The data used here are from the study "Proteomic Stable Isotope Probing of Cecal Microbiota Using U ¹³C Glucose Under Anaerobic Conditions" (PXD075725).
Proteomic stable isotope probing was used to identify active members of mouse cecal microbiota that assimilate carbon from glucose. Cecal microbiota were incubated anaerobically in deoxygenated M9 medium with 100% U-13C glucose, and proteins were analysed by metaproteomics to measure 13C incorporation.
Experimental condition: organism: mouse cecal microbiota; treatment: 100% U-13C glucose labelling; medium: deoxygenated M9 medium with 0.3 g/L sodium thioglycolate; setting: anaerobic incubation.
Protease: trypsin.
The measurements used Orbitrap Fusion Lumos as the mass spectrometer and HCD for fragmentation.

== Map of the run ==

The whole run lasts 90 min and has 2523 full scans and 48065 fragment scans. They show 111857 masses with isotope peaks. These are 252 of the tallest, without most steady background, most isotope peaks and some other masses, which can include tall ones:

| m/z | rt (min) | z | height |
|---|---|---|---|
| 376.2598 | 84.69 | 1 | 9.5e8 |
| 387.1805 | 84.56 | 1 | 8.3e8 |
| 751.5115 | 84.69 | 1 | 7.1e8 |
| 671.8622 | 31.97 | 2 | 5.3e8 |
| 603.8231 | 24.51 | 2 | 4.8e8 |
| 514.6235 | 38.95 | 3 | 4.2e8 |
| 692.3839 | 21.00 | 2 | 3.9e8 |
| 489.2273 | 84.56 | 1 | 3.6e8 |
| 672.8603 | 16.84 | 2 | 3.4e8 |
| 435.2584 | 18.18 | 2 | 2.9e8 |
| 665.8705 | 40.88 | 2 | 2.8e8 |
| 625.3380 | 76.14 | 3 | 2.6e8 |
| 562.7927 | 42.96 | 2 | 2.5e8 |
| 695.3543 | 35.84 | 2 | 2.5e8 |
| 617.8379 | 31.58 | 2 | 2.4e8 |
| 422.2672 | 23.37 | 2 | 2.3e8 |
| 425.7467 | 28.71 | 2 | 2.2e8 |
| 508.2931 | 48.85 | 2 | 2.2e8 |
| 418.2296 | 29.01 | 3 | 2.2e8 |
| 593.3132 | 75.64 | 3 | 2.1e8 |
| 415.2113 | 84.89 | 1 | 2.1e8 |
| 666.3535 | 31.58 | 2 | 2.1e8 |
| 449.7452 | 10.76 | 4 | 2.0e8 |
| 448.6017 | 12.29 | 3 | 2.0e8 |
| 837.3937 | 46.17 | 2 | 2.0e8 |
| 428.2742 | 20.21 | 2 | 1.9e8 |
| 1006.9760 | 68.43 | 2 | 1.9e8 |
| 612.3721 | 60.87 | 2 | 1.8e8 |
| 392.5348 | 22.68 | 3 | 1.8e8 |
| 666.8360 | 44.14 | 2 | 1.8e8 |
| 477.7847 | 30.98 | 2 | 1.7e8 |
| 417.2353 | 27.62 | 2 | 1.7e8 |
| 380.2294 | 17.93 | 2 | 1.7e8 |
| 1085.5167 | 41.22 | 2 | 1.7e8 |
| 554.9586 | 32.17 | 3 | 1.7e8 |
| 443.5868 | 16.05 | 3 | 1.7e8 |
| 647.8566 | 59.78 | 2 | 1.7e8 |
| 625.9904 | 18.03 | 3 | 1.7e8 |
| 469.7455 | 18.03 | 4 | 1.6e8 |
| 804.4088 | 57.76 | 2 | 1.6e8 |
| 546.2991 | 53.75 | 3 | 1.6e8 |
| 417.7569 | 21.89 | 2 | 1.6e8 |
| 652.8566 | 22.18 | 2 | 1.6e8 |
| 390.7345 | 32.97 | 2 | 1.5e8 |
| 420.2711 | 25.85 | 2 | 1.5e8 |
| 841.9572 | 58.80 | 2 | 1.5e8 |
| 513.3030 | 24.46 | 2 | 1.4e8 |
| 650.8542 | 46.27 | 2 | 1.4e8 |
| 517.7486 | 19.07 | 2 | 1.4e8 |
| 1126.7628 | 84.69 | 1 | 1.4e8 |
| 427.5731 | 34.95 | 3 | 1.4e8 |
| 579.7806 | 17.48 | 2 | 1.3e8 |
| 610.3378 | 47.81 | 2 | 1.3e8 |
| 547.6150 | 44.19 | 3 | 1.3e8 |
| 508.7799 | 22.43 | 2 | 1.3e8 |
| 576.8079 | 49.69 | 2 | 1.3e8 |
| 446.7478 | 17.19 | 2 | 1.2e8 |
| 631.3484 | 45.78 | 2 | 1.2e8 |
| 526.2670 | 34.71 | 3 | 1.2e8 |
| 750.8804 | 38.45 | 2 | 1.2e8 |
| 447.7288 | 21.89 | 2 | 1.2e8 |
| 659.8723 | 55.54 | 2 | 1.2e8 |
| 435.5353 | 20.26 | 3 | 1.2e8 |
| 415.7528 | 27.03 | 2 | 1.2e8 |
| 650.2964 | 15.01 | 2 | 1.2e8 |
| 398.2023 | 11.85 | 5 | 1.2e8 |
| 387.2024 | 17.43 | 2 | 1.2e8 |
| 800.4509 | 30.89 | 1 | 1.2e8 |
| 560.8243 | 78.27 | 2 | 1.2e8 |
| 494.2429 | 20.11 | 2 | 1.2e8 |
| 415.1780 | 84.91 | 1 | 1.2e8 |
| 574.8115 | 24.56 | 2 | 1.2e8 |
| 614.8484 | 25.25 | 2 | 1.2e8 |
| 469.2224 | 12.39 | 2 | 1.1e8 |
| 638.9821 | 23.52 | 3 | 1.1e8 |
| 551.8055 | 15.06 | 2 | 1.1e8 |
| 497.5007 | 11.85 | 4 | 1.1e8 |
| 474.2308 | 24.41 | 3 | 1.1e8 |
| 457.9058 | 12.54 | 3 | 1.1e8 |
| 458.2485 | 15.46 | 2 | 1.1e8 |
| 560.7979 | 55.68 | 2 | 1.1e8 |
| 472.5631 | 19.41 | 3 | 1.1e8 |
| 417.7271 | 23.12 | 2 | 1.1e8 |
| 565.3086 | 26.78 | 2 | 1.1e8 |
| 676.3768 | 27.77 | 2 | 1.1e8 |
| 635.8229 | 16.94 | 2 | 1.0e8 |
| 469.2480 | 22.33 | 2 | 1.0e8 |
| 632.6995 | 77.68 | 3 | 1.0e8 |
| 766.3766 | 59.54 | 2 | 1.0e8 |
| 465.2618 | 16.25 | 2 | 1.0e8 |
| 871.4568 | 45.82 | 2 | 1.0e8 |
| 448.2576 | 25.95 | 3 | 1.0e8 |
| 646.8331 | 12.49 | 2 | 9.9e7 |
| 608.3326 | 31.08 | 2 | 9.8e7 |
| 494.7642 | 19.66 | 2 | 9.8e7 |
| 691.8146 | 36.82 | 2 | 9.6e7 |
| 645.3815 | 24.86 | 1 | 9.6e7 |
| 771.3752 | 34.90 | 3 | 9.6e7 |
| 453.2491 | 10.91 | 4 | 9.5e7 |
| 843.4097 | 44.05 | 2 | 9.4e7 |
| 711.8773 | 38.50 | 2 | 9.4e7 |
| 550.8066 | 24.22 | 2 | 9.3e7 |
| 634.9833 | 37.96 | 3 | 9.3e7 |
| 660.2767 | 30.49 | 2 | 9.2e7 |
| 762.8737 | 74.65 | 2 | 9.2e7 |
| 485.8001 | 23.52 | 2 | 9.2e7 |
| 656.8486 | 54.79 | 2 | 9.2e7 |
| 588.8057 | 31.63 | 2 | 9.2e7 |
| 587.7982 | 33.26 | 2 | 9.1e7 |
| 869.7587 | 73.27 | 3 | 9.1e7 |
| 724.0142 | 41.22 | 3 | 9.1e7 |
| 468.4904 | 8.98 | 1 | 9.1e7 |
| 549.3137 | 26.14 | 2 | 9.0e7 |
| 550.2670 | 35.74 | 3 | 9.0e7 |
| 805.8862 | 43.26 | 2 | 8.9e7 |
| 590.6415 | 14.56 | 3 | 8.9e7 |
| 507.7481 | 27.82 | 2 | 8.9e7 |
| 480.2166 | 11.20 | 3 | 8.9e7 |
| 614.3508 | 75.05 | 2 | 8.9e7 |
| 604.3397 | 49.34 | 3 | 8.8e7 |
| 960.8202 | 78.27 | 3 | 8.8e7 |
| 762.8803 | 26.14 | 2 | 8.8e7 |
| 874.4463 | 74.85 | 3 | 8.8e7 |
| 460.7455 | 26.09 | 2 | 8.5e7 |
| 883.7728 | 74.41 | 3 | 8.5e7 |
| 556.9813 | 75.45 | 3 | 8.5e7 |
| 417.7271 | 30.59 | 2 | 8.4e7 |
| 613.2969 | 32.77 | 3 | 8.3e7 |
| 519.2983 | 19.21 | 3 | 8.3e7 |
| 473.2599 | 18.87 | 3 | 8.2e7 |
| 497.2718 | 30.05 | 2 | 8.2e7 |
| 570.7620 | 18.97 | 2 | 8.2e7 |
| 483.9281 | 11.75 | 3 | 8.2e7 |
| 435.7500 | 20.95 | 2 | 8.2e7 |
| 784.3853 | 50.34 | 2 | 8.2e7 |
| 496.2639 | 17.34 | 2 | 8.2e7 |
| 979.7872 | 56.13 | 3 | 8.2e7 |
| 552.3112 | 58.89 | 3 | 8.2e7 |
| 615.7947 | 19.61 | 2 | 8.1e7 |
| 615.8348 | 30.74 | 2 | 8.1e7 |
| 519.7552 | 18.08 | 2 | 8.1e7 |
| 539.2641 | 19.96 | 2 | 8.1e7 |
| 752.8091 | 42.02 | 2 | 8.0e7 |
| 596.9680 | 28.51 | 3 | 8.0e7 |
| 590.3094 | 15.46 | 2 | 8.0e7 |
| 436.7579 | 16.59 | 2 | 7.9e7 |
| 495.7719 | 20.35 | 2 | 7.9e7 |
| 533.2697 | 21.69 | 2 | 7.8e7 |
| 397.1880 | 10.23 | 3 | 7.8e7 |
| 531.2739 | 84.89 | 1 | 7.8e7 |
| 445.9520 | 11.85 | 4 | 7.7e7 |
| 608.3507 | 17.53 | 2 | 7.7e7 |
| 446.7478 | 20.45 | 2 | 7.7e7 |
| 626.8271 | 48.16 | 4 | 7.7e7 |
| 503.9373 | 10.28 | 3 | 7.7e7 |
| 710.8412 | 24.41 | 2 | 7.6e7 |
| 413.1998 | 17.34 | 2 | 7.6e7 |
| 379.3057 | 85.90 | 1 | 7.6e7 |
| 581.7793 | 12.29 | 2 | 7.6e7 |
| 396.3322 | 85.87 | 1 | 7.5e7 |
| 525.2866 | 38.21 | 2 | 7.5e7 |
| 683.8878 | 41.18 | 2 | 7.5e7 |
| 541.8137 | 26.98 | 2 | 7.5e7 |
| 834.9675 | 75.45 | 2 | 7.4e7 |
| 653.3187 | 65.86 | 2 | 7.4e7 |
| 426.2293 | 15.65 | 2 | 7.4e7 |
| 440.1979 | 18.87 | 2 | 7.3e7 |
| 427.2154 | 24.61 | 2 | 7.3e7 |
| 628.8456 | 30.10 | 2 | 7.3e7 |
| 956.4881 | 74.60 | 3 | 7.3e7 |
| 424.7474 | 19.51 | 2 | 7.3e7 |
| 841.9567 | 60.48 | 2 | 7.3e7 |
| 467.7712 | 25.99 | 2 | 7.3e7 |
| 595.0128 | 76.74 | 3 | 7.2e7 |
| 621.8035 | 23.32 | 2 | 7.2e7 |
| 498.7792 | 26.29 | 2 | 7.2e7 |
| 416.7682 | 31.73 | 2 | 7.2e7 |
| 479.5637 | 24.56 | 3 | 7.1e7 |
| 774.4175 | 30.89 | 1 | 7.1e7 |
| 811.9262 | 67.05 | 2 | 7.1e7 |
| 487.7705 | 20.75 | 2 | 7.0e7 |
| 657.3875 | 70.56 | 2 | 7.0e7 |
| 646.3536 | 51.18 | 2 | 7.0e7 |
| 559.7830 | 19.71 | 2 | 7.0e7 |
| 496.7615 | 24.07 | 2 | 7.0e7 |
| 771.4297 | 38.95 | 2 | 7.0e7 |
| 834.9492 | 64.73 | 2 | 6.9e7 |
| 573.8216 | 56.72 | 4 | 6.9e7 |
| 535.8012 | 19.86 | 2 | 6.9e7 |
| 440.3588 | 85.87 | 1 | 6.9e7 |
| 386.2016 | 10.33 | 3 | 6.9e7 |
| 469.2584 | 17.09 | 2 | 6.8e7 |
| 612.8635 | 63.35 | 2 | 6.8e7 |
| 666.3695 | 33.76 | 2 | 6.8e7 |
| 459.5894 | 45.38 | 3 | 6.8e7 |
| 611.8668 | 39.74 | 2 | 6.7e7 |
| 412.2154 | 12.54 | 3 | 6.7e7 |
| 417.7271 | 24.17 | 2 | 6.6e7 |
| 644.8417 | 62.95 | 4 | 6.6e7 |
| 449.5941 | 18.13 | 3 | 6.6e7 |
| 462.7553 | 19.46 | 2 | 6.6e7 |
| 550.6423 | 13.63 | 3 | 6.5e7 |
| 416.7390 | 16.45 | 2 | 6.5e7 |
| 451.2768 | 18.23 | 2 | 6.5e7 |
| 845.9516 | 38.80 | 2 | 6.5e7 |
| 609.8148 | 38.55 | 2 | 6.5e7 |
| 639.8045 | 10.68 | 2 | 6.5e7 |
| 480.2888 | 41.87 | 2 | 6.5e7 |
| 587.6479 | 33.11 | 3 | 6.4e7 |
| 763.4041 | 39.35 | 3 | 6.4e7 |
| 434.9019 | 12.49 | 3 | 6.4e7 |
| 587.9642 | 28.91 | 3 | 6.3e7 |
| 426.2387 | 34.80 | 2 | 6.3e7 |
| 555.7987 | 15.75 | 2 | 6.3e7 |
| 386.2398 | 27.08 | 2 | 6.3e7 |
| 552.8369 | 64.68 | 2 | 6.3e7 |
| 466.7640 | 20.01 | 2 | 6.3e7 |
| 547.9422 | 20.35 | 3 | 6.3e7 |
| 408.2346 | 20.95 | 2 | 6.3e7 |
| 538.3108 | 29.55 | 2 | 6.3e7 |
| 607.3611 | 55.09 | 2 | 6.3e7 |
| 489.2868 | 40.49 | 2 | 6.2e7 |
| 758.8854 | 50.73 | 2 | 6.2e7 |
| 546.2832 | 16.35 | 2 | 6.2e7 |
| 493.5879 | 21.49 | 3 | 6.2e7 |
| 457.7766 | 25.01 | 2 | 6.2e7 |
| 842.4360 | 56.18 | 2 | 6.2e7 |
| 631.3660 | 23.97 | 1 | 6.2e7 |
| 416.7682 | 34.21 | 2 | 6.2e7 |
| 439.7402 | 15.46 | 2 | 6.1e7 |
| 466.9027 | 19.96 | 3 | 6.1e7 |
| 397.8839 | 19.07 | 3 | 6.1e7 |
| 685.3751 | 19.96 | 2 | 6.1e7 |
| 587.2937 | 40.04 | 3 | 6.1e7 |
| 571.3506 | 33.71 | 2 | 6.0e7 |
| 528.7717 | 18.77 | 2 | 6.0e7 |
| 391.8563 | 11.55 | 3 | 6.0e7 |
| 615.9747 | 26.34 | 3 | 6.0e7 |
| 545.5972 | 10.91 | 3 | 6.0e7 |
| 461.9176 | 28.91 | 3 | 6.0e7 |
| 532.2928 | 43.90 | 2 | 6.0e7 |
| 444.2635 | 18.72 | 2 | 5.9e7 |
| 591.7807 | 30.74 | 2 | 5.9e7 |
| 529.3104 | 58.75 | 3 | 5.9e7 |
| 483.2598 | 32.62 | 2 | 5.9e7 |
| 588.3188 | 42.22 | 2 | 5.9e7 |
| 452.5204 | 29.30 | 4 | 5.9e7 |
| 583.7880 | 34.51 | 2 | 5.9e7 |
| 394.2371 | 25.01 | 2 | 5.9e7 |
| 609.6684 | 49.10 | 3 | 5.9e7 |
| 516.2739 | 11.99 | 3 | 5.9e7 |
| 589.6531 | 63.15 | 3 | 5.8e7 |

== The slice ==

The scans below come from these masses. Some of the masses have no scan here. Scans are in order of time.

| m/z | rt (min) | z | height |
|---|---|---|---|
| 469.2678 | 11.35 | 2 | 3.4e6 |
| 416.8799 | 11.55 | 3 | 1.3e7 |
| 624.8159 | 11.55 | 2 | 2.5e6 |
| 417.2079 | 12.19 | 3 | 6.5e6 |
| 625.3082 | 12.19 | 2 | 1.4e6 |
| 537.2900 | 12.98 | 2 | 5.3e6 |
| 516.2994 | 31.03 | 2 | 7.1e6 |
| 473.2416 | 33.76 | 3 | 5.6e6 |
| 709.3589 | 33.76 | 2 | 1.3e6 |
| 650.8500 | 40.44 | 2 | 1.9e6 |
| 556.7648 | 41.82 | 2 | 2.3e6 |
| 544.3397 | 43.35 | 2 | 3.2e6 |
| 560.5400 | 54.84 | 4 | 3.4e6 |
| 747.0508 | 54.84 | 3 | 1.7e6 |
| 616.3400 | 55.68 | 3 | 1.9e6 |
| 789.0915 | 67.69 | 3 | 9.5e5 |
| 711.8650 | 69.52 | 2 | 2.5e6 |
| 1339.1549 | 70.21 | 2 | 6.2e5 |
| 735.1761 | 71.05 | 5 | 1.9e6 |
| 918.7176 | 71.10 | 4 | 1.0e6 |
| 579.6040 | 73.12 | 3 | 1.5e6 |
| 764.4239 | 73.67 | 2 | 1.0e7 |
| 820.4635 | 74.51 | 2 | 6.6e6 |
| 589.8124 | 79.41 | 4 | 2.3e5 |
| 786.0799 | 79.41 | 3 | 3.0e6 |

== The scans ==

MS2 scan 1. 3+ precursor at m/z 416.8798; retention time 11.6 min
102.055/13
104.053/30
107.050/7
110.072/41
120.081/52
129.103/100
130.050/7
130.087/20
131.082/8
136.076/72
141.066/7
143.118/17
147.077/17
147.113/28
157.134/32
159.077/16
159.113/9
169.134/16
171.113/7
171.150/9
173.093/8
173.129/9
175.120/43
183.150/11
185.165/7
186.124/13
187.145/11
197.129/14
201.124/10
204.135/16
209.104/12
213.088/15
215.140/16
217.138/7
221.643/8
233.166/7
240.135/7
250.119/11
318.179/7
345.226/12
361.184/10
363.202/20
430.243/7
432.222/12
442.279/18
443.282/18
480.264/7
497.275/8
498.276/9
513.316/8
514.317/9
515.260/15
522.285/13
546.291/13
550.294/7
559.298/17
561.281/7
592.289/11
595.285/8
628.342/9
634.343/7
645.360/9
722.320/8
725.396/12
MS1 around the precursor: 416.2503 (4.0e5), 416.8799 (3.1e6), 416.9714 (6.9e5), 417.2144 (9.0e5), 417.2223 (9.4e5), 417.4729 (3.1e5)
Likeliest peptide: MGTGEKVDINGK - near certain
What each peak is: y1 (147.113) | y2 (204.135) | y3 (318.179) | y5 (546.291) | y6 (645.360) | y9^2 (480.264) | y11^2 (559.298) | y1-H2O (129.103) | y1-NH3 (130.087) | y2-H2O (186.124) | y11-H2O^2 (550.294) | E immonium (102.055) | M immonium (104.053)

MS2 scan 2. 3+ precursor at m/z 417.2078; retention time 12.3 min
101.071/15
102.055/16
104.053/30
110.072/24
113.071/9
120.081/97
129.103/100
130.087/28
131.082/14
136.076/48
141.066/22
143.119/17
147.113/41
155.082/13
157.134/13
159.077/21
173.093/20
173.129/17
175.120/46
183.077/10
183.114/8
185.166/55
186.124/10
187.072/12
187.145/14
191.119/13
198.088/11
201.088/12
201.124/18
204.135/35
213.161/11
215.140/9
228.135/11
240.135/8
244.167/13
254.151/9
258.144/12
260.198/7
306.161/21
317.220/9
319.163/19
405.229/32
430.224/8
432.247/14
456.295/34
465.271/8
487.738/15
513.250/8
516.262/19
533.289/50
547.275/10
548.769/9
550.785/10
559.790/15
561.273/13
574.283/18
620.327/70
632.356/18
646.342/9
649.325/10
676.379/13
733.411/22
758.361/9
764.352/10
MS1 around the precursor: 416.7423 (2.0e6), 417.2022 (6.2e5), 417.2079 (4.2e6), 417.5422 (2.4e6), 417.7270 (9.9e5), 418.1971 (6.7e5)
Compared with scan 1, the neutral mass is about 0.98 Da heavier. The peaks in common include that scan's y1 and y2. Moved by the same mass, divided by the ion's charge: that scan's y3 to 319.163, y5 to 547.275, y6 to 646.342, y11^2 to 559.790.
Likeliest peptide: MGTGEKVDIN[+0.9840]GK - near certain
What each peak is: y1 (147.113) | y2 (204.135) | y3 (319.163) | y4 (432.247) | y5 (547.275) | y6 (646.342) | y11^2 (559.790) | y1-H2O (129.103) | y1-NH3 (130.087) | y2-H2O (186.124) | y11-H2O^2 (550.785) | E immonium (102.055) | M immonium (104.053)

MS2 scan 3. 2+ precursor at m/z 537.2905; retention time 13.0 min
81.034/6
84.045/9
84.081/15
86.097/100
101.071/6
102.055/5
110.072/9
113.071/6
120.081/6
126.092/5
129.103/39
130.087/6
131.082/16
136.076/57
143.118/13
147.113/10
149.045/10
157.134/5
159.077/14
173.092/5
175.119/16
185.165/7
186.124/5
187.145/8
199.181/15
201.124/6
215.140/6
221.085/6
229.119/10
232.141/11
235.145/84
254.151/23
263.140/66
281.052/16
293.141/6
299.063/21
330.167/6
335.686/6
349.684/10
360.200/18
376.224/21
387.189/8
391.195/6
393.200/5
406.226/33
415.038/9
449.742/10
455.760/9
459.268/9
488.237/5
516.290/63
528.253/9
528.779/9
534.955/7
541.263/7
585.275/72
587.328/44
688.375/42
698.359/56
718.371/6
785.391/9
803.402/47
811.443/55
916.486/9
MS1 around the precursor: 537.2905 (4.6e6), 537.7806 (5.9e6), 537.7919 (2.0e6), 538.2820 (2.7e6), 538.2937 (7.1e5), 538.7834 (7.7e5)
Likeliest peptide: YVILGHSER - likely / YVIIGHSER - long shot
What each peak is under the best match: y1 (175.119) | y3 (391.195) | y4 (528.253) | y5 (585.275) | y5^2 (293.141) | y6 (698.359) | y6^2 (349.684) | y7 (811.443) | y7^2 (406.226) | y8^2 (455.760) | b2 (263.140) | b3 (376.224) | a2 (235.145) | prec-NH3^2 (528.779) | E-H2O immonium (84.045) | L/I immonium (86.097) | E immonium (102.055) | H immonium (110.072) | Y immonium (136.076)

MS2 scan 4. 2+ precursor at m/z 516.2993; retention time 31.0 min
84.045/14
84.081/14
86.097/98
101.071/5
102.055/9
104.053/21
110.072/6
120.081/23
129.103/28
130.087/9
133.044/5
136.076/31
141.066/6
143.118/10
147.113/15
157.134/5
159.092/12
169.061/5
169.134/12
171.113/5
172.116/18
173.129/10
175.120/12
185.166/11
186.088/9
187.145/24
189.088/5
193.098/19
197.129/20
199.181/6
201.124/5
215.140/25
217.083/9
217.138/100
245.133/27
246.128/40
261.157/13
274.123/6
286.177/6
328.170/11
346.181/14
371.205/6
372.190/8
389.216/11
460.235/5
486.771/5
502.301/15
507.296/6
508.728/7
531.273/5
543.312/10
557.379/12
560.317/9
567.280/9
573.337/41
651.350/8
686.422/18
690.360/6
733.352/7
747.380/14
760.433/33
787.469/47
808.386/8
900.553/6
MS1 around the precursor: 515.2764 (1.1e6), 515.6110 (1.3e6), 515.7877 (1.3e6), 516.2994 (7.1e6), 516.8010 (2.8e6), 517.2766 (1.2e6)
Likeliest peptide: MLTIAIQNK - near certain
What each peak is: y1 (147.113) | y2 (261.157) | y3 (389.216) | y4 (502.301) | y5 (573.337) | y6 (686.422) | y7 (787.469) | y8 (900.553) | b2 (245.133) | b3 (346.181) | y1-H2O (129.103) | y1-NH3 (130.087) | y3-H2O (371.205) | y3-NH3 (372.190) | b3-H2O (328.170) | a2 (217.138) | prec-H2O^2 (507.296) | internal LT-CO (187.145) | internal LT-H2O (197.129) | internal LT (215.140) | internal TIA (286.177) | Q-NH3 immonium (84.045) | K-NH3 immonium (84.081) | L/I immonium (86.097) | Q immonium (101.071) | M immonium (104.053)

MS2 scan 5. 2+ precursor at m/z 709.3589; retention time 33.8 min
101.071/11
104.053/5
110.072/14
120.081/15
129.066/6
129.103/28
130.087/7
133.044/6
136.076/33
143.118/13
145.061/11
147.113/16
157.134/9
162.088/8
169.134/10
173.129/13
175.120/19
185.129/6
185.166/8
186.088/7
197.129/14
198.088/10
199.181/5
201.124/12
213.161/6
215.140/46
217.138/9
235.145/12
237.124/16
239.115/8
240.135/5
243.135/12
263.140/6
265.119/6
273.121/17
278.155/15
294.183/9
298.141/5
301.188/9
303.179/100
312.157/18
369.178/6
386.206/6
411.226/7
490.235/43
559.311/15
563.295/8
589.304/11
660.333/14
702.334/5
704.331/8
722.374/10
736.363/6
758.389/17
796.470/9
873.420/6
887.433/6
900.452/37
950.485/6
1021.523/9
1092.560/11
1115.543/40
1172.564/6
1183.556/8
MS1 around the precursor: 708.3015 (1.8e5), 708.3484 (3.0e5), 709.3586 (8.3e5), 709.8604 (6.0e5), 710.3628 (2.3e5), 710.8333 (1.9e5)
Likeliest peptide: LMRIEDELDQR - very likely
What each peak is: y1 (175.120) | y2 (303.179) | y5 (660.333) | b6 (758.389) | b7 (887.433) | b9 (1115.543) | a2 (217.138) | Q immonium (101.071) | M immonium (104.053)
Probable co-eluting peptide: EISGQPVDVPDMK/2 at m/z 707.85, with y1 (147.113) | b2 (243.135) | y2 (278.155) | y4 (490.235) | y5 (589.304) | y6 (704.331) | y8 (900.452) | y11 (1172.564)

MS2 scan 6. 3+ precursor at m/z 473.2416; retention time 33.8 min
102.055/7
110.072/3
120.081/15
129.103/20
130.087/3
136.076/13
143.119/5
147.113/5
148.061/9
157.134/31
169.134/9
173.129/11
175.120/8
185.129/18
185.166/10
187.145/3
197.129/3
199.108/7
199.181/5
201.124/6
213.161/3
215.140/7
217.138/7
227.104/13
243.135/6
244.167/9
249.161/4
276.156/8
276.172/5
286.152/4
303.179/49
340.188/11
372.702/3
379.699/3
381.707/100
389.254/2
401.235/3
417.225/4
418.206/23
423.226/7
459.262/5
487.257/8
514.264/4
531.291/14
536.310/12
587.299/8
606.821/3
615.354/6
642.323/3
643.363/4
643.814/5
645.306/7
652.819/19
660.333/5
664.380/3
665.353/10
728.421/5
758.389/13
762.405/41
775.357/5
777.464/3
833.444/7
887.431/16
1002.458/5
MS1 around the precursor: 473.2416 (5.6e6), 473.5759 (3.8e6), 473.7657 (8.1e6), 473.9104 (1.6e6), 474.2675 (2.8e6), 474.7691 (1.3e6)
The same neutral mass as scan 5, in a different charge state and at about the same time. The peaks in common include that scan's b6, b7, y1, y2 and y5.
Likeliest peptide: LMRIEDELDQR - near certain
What each peak is: y1 (175.120) | y2 (303.179) | y3 (418.206) | y4 (531.291) | y5 (660.333) | y6 (775.357) | y9^2 (587.299) | y10^2 (652.819) | b3 (401.235) | b5 (643.363) | b6 (758.389) | b6^2 (379.699) | b7 (887.431) | y2-NH3 (286.152) | y4-NH3 (514.264) | y5-H2O (642.323) | y10-H2O^2 (643.814) | a2 (217.138) | E immonium (102.055)

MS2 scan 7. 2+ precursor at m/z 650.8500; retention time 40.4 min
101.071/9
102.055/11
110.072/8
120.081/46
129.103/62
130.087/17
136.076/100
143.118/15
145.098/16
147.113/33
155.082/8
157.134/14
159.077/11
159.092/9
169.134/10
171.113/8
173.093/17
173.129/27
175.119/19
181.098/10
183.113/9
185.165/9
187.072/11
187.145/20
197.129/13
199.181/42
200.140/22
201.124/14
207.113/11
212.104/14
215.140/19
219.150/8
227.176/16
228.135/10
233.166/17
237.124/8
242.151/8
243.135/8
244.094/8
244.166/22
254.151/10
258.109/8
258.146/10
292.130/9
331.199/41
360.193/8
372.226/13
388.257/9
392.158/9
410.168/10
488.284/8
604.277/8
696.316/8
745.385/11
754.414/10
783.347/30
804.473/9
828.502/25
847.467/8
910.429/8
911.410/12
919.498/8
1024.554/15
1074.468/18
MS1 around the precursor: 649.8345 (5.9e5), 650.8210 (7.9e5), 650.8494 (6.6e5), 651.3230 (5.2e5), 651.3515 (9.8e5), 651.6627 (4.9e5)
Likeliest peptide: ATGENPVMLLQK - likely
What each peak is: y1 (147.113) | y3 (388.257) | y7 (828.502) | b2 (173.093) | y1-H2O (129.103) | y1-NH3 (130.087) | y2-NH3 (258.146) | b2-H2O (155.082) | b3-H2O (212.104) | b8-NH3 (783.347) | a2 (145.098) | Q immonium (101.071) | E immonium (102.055)

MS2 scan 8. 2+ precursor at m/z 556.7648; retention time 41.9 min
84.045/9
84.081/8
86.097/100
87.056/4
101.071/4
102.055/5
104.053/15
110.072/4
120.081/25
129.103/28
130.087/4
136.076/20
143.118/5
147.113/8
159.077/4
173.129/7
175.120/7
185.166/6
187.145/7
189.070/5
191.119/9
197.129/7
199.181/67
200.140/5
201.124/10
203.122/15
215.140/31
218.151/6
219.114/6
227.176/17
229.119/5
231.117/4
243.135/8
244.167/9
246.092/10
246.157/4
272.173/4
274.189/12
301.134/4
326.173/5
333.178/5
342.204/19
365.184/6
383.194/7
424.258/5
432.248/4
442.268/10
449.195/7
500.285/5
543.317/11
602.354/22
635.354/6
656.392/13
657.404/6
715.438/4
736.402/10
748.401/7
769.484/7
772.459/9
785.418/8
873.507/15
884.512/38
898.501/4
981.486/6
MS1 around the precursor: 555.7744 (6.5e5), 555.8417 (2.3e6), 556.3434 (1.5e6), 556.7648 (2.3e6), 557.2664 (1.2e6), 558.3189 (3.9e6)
Likeliest peptide: MGGMTFVDVR - very likely
What each peak is: y1 (175.120) | y2 (274.189) | y5 (635.354) | y6 (736.402) | y9 (981.486) | b2 (189.070) | b3 (246.092) | M immonium (104.053) | F immonium (120.081)

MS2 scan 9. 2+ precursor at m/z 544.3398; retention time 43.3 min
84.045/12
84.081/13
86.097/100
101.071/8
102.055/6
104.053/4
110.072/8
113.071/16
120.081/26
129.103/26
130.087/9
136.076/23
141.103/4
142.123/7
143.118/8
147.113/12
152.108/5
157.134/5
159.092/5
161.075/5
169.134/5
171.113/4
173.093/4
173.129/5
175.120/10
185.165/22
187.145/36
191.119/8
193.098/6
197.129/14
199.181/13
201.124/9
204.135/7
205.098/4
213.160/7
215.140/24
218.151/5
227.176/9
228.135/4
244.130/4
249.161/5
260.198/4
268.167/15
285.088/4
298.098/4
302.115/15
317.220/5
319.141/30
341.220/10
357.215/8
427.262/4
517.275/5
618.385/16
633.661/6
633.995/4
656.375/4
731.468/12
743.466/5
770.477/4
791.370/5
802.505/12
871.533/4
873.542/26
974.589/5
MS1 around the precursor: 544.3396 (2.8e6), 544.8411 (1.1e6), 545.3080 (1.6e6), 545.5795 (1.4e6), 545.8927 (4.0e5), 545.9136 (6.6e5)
Likeliest peptide: LTAAITTVLGK - near certain
What each peak is: y1 (147.113) | y2 (204.135) | y3 (317.220) | y6 (618.385) | y7 (731.468) | y8 (802.505) | y9 (873.542) | y10 (974.589) | b2 (215.140) | b4 (357.215) | y1-H2O (129.103) | y1-NH3 (130.087) | b2-H2O (197.129) | b3-H2O (268.167) | a2 (187.145) | internal LG-CO (143.118) | internal LG (171.113) | internal TA (173.093) | internal TV-CO (173.129) | internal VL-CO (185.165) | internal TV (201.124) | internal VL (213.160) | internal TAA (244.130) | K-NH3 immonium (84.081) | L/I immonium (86.097)

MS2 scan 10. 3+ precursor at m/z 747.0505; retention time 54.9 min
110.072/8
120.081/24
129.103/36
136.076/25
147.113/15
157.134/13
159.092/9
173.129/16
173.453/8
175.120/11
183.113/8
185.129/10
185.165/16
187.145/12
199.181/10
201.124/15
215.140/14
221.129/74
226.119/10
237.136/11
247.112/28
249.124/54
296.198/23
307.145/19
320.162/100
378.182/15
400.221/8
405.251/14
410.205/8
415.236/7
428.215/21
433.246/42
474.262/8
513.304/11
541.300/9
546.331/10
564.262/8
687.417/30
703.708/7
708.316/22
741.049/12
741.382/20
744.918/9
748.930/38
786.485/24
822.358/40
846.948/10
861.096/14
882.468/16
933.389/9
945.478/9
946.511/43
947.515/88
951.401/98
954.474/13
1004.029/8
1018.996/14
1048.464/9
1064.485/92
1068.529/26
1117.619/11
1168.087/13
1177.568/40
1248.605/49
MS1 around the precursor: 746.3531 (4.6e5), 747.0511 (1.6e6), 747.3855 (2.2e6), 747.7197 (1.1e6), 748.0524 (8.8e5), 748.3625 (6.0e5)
Likeliest peptide: MTDKAEATEAYNKVSALLQR - very likely
What each peak is: y1 (175.120) | y6 (687.417) | y7 (786.485) | y15^2 (846.948) | y16^2 (882.468) | y17^2 (946.511) | y18^2 (1004.029) | b10 (1048.464) | prec-H2O^3 (741.049) | prec-NH3^3 (741.382) | Y immonium (136.076)

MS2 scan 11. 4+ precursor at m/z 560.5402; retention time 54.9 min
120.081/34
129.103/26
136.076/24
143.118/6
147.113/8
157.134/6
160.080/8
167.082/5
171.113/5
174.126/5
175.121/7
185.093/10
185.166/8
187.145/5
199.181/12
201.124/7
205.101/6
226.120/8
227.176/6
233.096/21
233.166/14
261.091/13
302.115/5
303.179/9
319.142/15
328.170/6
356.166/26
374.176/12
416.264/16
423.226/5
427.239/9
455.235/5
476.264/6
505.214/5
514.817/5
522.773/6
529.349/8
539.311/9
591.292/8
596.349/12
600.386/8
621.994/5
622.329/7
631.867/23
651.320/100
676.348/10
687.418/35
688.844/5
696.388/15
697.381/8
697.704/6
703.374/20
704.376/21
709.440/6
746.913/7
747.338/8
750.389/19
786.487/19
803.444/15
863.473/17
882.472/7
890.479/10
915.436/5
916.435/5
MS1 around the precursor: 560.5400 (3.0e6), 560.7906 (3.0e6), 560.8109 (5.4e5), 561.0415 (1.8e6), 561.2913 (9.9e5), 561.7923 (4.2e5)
The same neutral mass as scan 10, at another charge and at about the same time. Recurring here: that scan's y1, y6, y7 and y16^2.
Likeliest peptide: MTDKAEATEAYNKVSALLQR - near certain
What each peak is: y1 (175.121) | y2 (303.179) | y3 (416.264) | y4 (529.349) | y5 (600.386) | y6 (687.418) | y7 (786.487) | y9^2 (514.817) | y10^2 (596.349) | y11^2 (631.867) | y12^2 (696.388) | y13^2 (746.913) | y16^2 (882.472) | y19^3 (703.374) | b2 (233.096) | b7 (747.338) | b7^2 (374.176) | a2 (205.101) | Y immonium (136.076)
Probable co-eluting peptide: NGFVLDGFPR/2 at m/z 561.29, with b3 (319.142) | y4 (476.264) | y5 (591.292) | y6 (704.376) | y7 (803.444)

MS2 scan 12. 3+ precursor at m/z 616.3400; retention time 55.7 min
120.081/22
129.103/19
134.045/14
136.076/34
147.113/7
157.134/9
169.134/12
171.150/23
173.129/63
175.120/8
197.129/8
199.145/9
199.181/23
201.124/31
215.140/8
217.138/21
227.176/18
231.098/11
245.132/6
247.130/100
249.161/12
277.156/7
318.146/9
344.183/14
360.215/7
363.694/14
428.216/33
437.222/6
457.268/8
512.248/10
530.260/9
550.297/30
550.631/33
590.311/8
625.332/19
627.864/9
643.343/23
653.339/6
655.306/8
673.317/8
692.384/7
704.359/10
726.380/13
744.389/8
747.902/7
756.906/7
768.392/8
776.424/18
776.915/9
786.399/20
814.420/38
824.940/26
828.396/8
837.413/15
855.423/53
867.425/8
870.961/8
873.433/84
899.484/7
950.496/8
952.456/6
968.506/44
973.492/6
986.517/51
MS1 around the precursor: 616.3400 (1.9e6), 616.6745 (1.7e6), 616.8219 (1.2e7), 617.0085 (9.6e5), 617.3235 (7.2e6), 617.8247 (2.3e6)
Likeliest peptide: VVPGYIGSNAILDKWSK - toss-up
What each peak is: y1 (147.113) | y6 (776.424) | y13^2 (747.902) | y15^2 (824.940) | y15^3 (550.297) | b2 (199.145) | y1-H2O (129.103) | a2 (171.150) | Y immonium (136.076) | y15^3 M+1 (550.631)

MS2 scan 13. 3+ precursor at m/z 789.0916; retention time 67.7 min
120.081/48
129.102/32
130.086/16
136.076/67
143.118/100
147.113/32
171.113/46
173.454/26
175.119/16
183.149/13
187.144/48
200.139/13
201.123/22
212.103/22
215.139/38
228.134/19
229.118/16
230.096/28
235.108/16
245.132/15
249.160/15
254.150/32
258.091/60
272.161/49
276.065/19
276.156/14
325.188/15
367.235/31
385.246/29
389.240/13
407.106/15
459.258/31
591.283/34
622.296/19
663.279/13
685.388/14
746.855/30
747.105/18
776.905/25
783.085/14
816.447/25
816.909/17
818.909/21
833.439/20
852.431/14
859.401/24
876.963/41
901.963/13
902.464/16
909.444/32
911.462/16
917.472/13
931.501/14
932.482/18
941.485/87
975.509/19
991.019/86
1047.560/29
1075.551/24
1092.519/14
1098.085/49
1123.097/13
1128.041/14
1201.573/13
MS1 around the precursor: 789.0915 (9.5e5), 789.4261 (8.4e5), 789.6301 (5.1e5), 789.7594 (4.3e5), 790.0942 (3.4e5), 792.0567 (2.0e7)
Likeliest peptide: AVTLVESLAESHQAIAQEVIEK - near certain
What each peak is: y1 (147.113) | y2 (276.156) | y3 (389.240) | y7 (816.447) | y14^2 (776.905) | y15^2 (833.439) | y16^2 (876.963) | y17^2 (941.485) | y18^2 (991.019) | y19^2 (1047.560) | y20^2 (1098.085) | b2 (171.113) | b3 (272.161) | b4 (385.246) | y1-H2O (129.102) | y1-NH3 (130.086) | y17-H2O^2 (932.482) | b3-H2O (254.150) | b4-H2O (367.235) | a2 (143.118) | prec-H2O^3 (783.085) | internal TL-CO (187.144) | internal VT (201.123) | internal TL (215.139) | internal VE (229.118)

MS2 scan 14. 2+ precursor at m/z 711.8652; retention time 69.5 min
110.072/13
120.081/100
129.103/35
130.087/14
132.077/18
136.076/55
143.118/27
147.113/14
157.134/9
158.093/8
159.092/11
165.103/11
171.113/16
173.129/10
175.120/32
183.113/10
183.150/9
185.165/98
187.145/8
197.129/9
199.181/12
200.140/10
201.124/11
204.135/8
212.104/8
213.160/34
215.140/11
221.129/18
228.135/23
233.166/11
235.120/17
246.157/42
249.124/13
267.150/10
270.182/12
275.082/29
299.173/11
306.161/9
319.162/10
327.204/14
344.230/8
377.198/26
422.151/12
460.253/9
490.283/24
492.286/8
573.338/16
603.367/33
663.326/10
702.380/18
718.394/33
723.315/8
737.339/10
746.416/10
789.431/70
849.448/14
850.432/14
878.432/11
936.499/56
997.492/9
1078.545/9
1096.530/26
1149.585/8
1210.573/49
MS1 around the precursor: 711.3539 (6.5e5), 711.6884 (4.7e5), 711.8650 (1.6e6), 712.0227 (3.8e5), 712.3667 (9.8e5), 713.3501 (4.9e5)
Likeliest peptide: VINC[+57.0215]FADIIAMR - near certain
What each peak is: y1 (175.120) | y2 (306.161) | y3 (377.198) | y4 (490.283) | y5 (603.367) | y6 (718.394) | y7 (789.431) | y8 (936.499) | y9 (1096.530) | y10 (1210.573) | b2 (213.160) | b3 (327.204) | y1-NH3 (158.093) | a2 (185.165) | internal NC[+57.0215] (275.082) | internal NC[+57.0215]F (422.151) | F immonium (120.081)
Probable co-eluting peptide: INAVPHMEVEYFEIVDAR/3 at m/z 711.35, with b2 (228.135) | y2 (246.157) | b3 (299.173) | y4 (460.253) | y5 (573.338) | y6 (702.380) | y7 (849.448)

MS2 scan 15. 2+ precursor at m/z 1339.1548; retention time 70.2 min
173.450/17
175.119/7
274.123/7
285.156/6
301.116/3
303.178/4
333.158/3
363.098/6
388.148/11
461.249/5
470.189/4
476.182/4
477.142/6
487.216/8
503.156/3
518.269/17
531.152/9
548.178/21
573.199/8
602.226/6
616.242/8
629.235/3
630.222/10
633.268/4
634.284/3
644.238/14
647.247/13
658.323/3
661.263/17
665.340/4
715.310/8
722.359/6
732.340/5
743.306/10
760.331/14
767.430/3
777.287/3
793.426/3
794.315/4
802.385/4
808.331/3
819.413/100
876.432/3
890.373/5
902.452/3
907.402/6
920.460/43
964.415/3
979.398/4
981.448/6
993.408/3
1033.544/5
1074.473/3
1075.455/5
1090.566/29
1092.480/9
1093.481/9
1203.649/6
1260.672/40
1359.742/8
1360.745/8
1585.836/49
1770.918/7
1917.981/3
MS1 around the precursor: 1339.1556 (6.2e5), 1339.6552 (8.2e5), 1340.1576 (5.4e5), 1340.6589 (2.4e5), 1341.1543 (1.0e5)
Likeliest peptide: IASDNATFAQPEC[+57.0215]GLGIIPGFGGTQR - likely
What each peak is: y1 (175.119) | y2 (303.178) | y4 (461.249) | y5 (518.269) | y6 (665.340) | y7 (722.359) | y8 (819.413) | y18-H2O^2 (920.460) | internal DNA (301.116) | internal ASDN (388.148)

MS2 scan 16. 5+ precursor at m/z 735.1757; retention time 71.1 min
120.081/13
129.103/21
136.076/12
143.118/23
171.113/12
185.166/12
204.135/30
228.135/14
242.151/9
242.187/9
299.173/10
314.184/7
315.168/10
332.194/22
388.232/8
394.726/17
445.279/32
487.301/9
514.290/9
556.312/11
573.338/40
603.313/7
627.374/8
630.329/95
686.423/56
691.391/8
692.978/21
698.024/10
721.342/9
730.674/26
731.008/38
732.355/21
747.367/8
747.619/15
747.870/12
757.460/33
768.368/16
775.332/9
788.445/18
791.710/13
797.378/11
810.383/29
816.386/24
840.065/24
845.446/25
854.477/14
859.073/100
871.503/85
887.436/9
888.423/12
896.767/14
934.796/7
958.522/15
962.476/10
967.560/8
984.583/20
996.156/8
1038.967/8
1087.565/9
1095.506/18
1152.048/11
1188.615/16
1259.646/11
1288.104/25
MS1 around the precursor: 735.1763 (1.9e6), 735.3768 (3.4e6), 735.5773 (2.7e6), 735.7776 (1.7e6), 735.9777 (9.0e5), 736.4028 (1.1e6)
Likeliest peptide: LKEEC[+57.0215]DIPVMHDDQHGTAIISGAGLLNALQIQGK - near certain
What each peak is: y2 (204.135) | y3 (332.194) | y4 (445.279) | y5 (573.338) | y6 (686.423) | y7 (757.460) | y8 (871.503) | y9 (984.583) | b2 (242.187) | b6 (775.332) | b7 (888.423) | b18^2 (1038.967) | b18^3 (692.978) | b19^2 (1095.506) | b19^3 (730.674) | b20^2 (1152.048) | b20^3 (768.368) | b21^3 (797.378) | b22^3 (816.386) | b23^3 (840.065) | b24^2 (1288.104) | b24^3 (859.073) | b25^3 (896.767) | b28^3 (996.156) | y1-H2O (129.103) | y3-H2O (314.184) | y3-NH3 (315.168) | y5-NH3 (556.312) | y8-NH3 (854.477) | y9-NH3 (967.560) | internal GL-CO (143.118) | internal GL (171.113) | internal LN (228.135) | internal LQ (242.151) | internal LNA (299.173) | b19^3 M+1 (731.008)

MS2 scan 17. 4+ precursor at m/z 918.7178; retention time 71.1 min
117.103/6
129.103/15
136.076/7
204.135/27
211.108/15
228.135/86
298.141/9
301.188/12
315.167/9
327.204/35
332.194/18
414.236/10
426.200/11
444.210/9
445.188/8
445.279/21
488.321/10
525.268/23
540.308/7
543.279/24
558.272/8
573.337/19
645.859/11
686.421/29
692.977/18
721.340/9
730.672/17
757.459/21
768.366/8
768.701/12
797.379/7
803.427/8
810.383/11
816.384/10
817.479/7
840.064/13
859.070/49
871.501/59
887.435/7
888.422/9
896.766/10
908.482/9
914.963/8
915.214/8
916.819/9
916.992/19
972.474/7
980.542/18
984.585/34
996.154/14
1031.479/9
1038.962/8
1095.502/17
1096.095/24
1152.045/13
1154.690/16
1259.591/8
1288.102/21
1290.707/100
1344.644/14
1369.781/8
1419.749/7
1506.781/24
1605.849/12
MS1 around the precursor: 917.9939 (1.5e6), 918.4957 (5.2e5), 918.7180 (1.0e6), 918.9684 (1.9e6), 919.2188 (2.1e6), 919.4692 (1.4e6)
Same neutral mass as scan 16, at another charge and at about the same time. Shared peaks include that scan's y2, y3, y4, y5, y6, y7, y8 and y9.
Likeliest peptide: LKEEC[+57.0215]DIPVMHDDQHGTAIISGAGLLNALQIQGK - near certain
What each peak is: y2 (204.135) | y3 (332.194) | y4 (445.279) | y5 (573.337) | y6 (686.421) | y7 (757.459) | y8 (871.501) | y9 (984.585) | y11 (1154.690) | y14 (1369.781) | y29^2 (1506.781) | b7 (888.422) | b18^2 (1038.962) | b18^3 (692.977) | b19^2 (1095.502) | b19^3 (730.672) | b20^2 (1152.045) | b20^3 (768.366) | b21^3 (797.379) | b22^3 (816.384) | b23^2 (1259.591) | b23^3 (840.064) | b24^2 (1288.102) | b24^3 (859.070) | b25^2 (1344.644) | b25^3 (896.766) | b27^3 (972.474) | b28^3 (996.154) | y1-H2O (129.103) | y3-NH3 (315.167) | internal LN (228.135) | b20^3 M+1 (768.701)

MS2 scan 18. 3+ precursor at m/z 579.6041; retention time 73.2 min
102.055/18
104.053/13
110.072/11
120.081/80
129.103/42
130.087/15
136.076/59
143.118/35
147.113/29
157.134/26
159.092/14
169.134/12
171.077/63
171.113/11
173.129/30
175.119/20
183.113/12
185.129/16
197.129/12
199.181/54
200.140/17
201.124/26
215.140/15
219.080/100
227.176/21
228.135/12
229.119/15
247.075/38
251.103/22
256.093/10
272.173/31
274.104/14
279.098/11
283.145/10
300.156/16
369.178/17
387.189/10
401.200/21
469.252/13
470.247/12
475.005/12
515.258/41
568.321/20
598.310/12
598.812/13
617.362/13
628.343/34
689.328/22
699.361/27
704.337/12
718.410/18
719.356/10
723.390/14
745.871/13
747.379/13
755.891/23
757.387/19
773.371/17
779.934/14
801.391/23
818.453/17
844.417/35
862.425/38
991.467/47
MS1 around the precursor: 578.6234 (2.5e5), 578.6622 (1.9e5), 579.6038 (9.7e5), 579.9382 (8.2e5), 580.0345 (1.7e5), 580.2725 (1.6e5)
Likeliest peptide: DMIADSIEYMVNAHK - near certain
What each peak is: y1 (147.113) | y4 (469.252) | y5 (568.321) | y6 (699.361) | y7 (862.425) | y8 (991.467) | y12^2 (689.328) | y13^2 (745.871) | b2 (247.075) | y1-H2O (129.103) | y1-NH3 (130.087) | a2 (219.080) | internal ADS-H2O (256.093) | internal ADS (274.104) | internal IAD (300.156) | internal IADS (387.189) | E immonium (102.055) | M immonium (104.053) | H immonium (110.072) | Y immonium (136.076)

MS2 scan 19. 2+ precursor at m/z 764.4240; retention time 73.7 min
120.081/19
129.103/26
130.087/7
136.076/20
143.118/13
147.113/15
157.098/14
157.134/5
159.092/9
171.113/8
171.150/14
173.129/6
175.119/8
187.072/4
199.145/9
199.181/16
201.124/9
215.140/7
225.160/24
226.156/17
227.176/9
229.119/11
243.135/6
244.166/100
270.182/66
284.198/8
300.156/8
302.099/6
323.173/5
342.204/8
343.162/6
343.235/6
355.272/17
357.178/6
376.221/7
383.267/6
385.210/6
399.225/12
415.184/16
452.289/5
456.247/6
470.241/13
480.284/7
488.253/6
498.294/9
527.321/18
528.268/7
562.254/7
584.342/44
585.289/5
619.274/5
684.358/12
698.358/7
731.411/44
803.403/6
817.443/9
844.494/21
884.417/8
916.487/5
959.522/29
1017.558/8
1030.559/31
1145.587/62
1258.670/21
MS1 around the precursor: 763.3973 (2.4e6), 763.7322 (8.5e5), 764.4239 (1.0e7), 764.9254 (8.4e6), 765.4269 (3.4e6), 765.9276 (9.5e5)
Likeliest peptide: VGLLDADIFGPSVPK - near certain
What each peak is: y1 (147.113) | y2 (244.166) | y3 (343.235) | y5 (527.321) | y6 (584.342) | y7 (731.411) | y8 (844.494) | y9 (959.522) | y10 (1030.559) | y11 (1145.587) | y12 (1258.670) | b2 (157.098) | b3 (270.182) | b4 (383.267) | b5 (498.294) | b7 (684.358) | y1-NH3 (130.087) | y2-H2O (226.156) | b5-H2O (480.284) | a2 (129.103) | a4 (355.272) | internal GL-CO (143.118) | internal GL (171.113) | internal DA (187.072) | internal LL-CO (199.181) | internal LD-CO (201.124) | internal LL (227.176) | internal LD (229.119) | internal GLL (284.198) | internal LDA (300.156) | internal DAD (302.099) | internal LLD (342.204) | internal GLLD (399.225) | internal LDAD (415.184) | F immonium (120.081)

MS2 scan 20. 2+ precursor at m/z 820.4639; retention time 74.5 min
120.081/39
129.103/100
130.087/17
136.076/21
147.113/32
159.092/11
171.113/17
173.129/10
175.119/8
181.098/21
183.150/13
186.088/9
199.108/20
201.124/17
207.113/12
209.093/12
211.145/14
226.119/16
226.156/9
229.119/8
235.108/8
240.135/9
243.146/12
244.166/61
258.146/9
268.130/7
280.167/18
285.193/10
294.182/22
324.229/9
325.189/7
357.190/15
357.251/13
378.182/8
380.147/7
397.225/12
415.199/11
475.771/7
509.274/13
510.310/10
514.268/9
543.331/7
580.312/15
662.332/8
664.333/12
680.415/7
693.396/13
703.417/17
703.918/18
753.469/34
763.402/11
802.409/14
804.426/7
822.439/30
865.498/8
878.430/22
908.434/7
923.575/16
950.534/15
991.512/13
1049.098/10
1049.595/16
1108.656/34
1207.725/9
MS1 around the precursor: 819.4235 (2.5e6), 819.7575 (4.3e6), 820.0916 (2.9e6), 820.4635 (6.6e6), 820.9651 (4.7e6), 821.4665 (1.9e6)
Likeliest peptide: FSPTVGQGLPLWLPK - near certain
What each peak is: y1 (147.113) | y2 (244.166) | y3 (357.251) | y4 (543.331) | y6 (753.469) | y8 (923.575) | y10 (1108.656) | y11 (1207.725) | y13^2 (703.417) | b2 (235.108) | y1-H2O (129.103) | y1-NH3 (130.087) | y2-H2O (226.156) | b4-H2O (415.199) | b5-H2O (514.268) | a2 (207.113) | internal TVG-H2O (240.135) | internal TVG (258.146) | internal LPL (324.229) | internal PLW (397.225) | internal LPLW (510.310) | F immonium (120.081) | W immonium (159.092) | y13^2 M+1 (703.918)

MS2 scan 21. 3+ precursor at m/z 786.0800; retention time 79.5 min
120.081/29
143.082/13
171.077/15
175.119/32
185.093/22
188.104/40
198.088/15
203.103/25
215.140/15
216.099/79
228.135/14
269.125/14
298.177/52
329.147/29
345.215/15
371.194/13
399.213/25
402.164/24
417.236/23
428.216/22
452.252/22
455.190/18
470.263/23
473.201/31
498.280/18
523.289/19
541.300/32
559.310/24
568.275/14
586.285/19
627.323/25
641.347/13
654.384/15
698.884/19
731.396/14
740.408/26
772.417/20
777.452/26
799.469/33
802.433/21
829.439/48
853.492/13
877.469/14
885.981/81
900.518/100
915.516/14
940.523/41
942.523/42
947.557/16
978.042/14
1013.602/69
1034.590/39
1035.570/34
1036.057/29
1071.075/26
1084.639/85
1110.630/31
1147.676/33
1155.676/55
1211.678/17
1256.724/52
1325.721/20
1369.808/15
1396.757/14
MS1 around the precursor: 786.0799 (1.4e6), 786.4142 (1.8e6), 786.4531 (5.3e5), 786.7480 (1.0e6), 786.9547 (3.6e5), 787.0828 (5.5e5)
Likeliest peptide: NTADAILNFANTGLSLLEVSHR - near certain
What each peak is: y1 (175.119) | y3 (399.213) | y4 (498.280) | y5 (627.323) | y6 (740.408) | y7 (853.492) | y8 (940.523) | y10 (1110.630) | y11 (1211.678) | y12 (1325.721) | y13 (1396.757) | y13^2 (698.884) | y14^2 (772.417) | y15^2 (829.439) | y16^2 (885.981) | y17^2 (942.523) | y18^2 (978.042) | y20^2 (1071.075) | b2 (216.099) | b4 (402.164) | b5 (473.201) | b6 (586.285) | y16-NH3^2 (877.469) | b2-H2O (198.088) | b3-H2O (269.125) | b5-H2O (455.190) | b6-H2O (568.275) | a2 (188.104) | internal LN (228.135) | internal ADAI (371.194) | F immonium (120.081)

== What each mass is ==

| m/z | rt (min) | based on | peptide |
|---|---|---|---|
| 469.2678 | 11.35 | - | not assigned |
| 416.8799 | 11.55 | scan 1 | MGTGEKVDINGK |
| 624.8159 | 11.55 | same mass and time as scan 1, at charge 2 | MGTGEKVDINGK |
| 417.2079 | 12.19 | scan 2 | MGTGEKVDIN[+0.9840]GK |
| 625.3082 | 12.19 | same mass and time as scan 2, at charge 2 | MGTGEKVDIN[+0.9840]GK |
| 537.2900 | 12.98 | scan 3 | YVILGHSER (I or L uncertain) |
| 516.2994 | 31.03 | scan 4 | MLTIAIQNK |
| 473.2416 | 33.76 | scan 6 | LMRIEDELDQR |
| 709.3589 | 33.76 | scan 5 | LMRIEDELDQR |
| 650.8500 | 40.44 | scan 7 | ATGENPVMLLQK (uncertain) |
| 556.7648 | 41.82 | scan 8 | MGGMTFVDVR |
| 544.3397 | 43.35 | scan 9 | LTAAITTVLGK |
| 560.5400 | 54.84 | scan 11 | MTDKAEATEAYNKVSALLQR |
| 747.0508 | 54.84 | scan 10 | MTDKAEATEAYNKVSALLQR |
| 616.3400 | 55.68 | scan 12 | VVPGYIGSNAILDKWSK (only a guess) |
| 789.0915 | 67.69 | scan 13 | AVTLVESLAESHQAIAQEVIEK |
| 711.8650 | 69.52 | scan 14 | VINC[+57.0215]FADIIAMR |
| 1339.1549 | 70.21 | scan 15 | IASDNATFAQPEC[+57.0215]GLGIIPGFGGTQR (uncertain) |
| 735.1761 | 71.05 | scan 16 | LKEEC[+57.0215]DIPVMHDDQHGTAIISGAGLLNALQIQGK |
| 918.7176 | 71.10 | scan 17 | LKEEC[+57.0215]DIPVMHDDQHGTAIISGAGLLNALQIQGK |
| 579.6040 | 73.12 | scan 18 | DMIADSIEYMVNAHK |
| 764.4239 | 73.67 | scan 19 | VGLLDADIFGPSVPK |
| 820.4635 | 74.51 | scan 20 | FSPTVGQGLPLWLPK |
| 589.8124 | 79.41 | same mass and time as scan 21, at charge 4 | NTADAILNFANTGLSLLEVSHR |
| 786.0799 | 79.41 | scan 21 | NTADAILNFANTGLSLLEVSHR |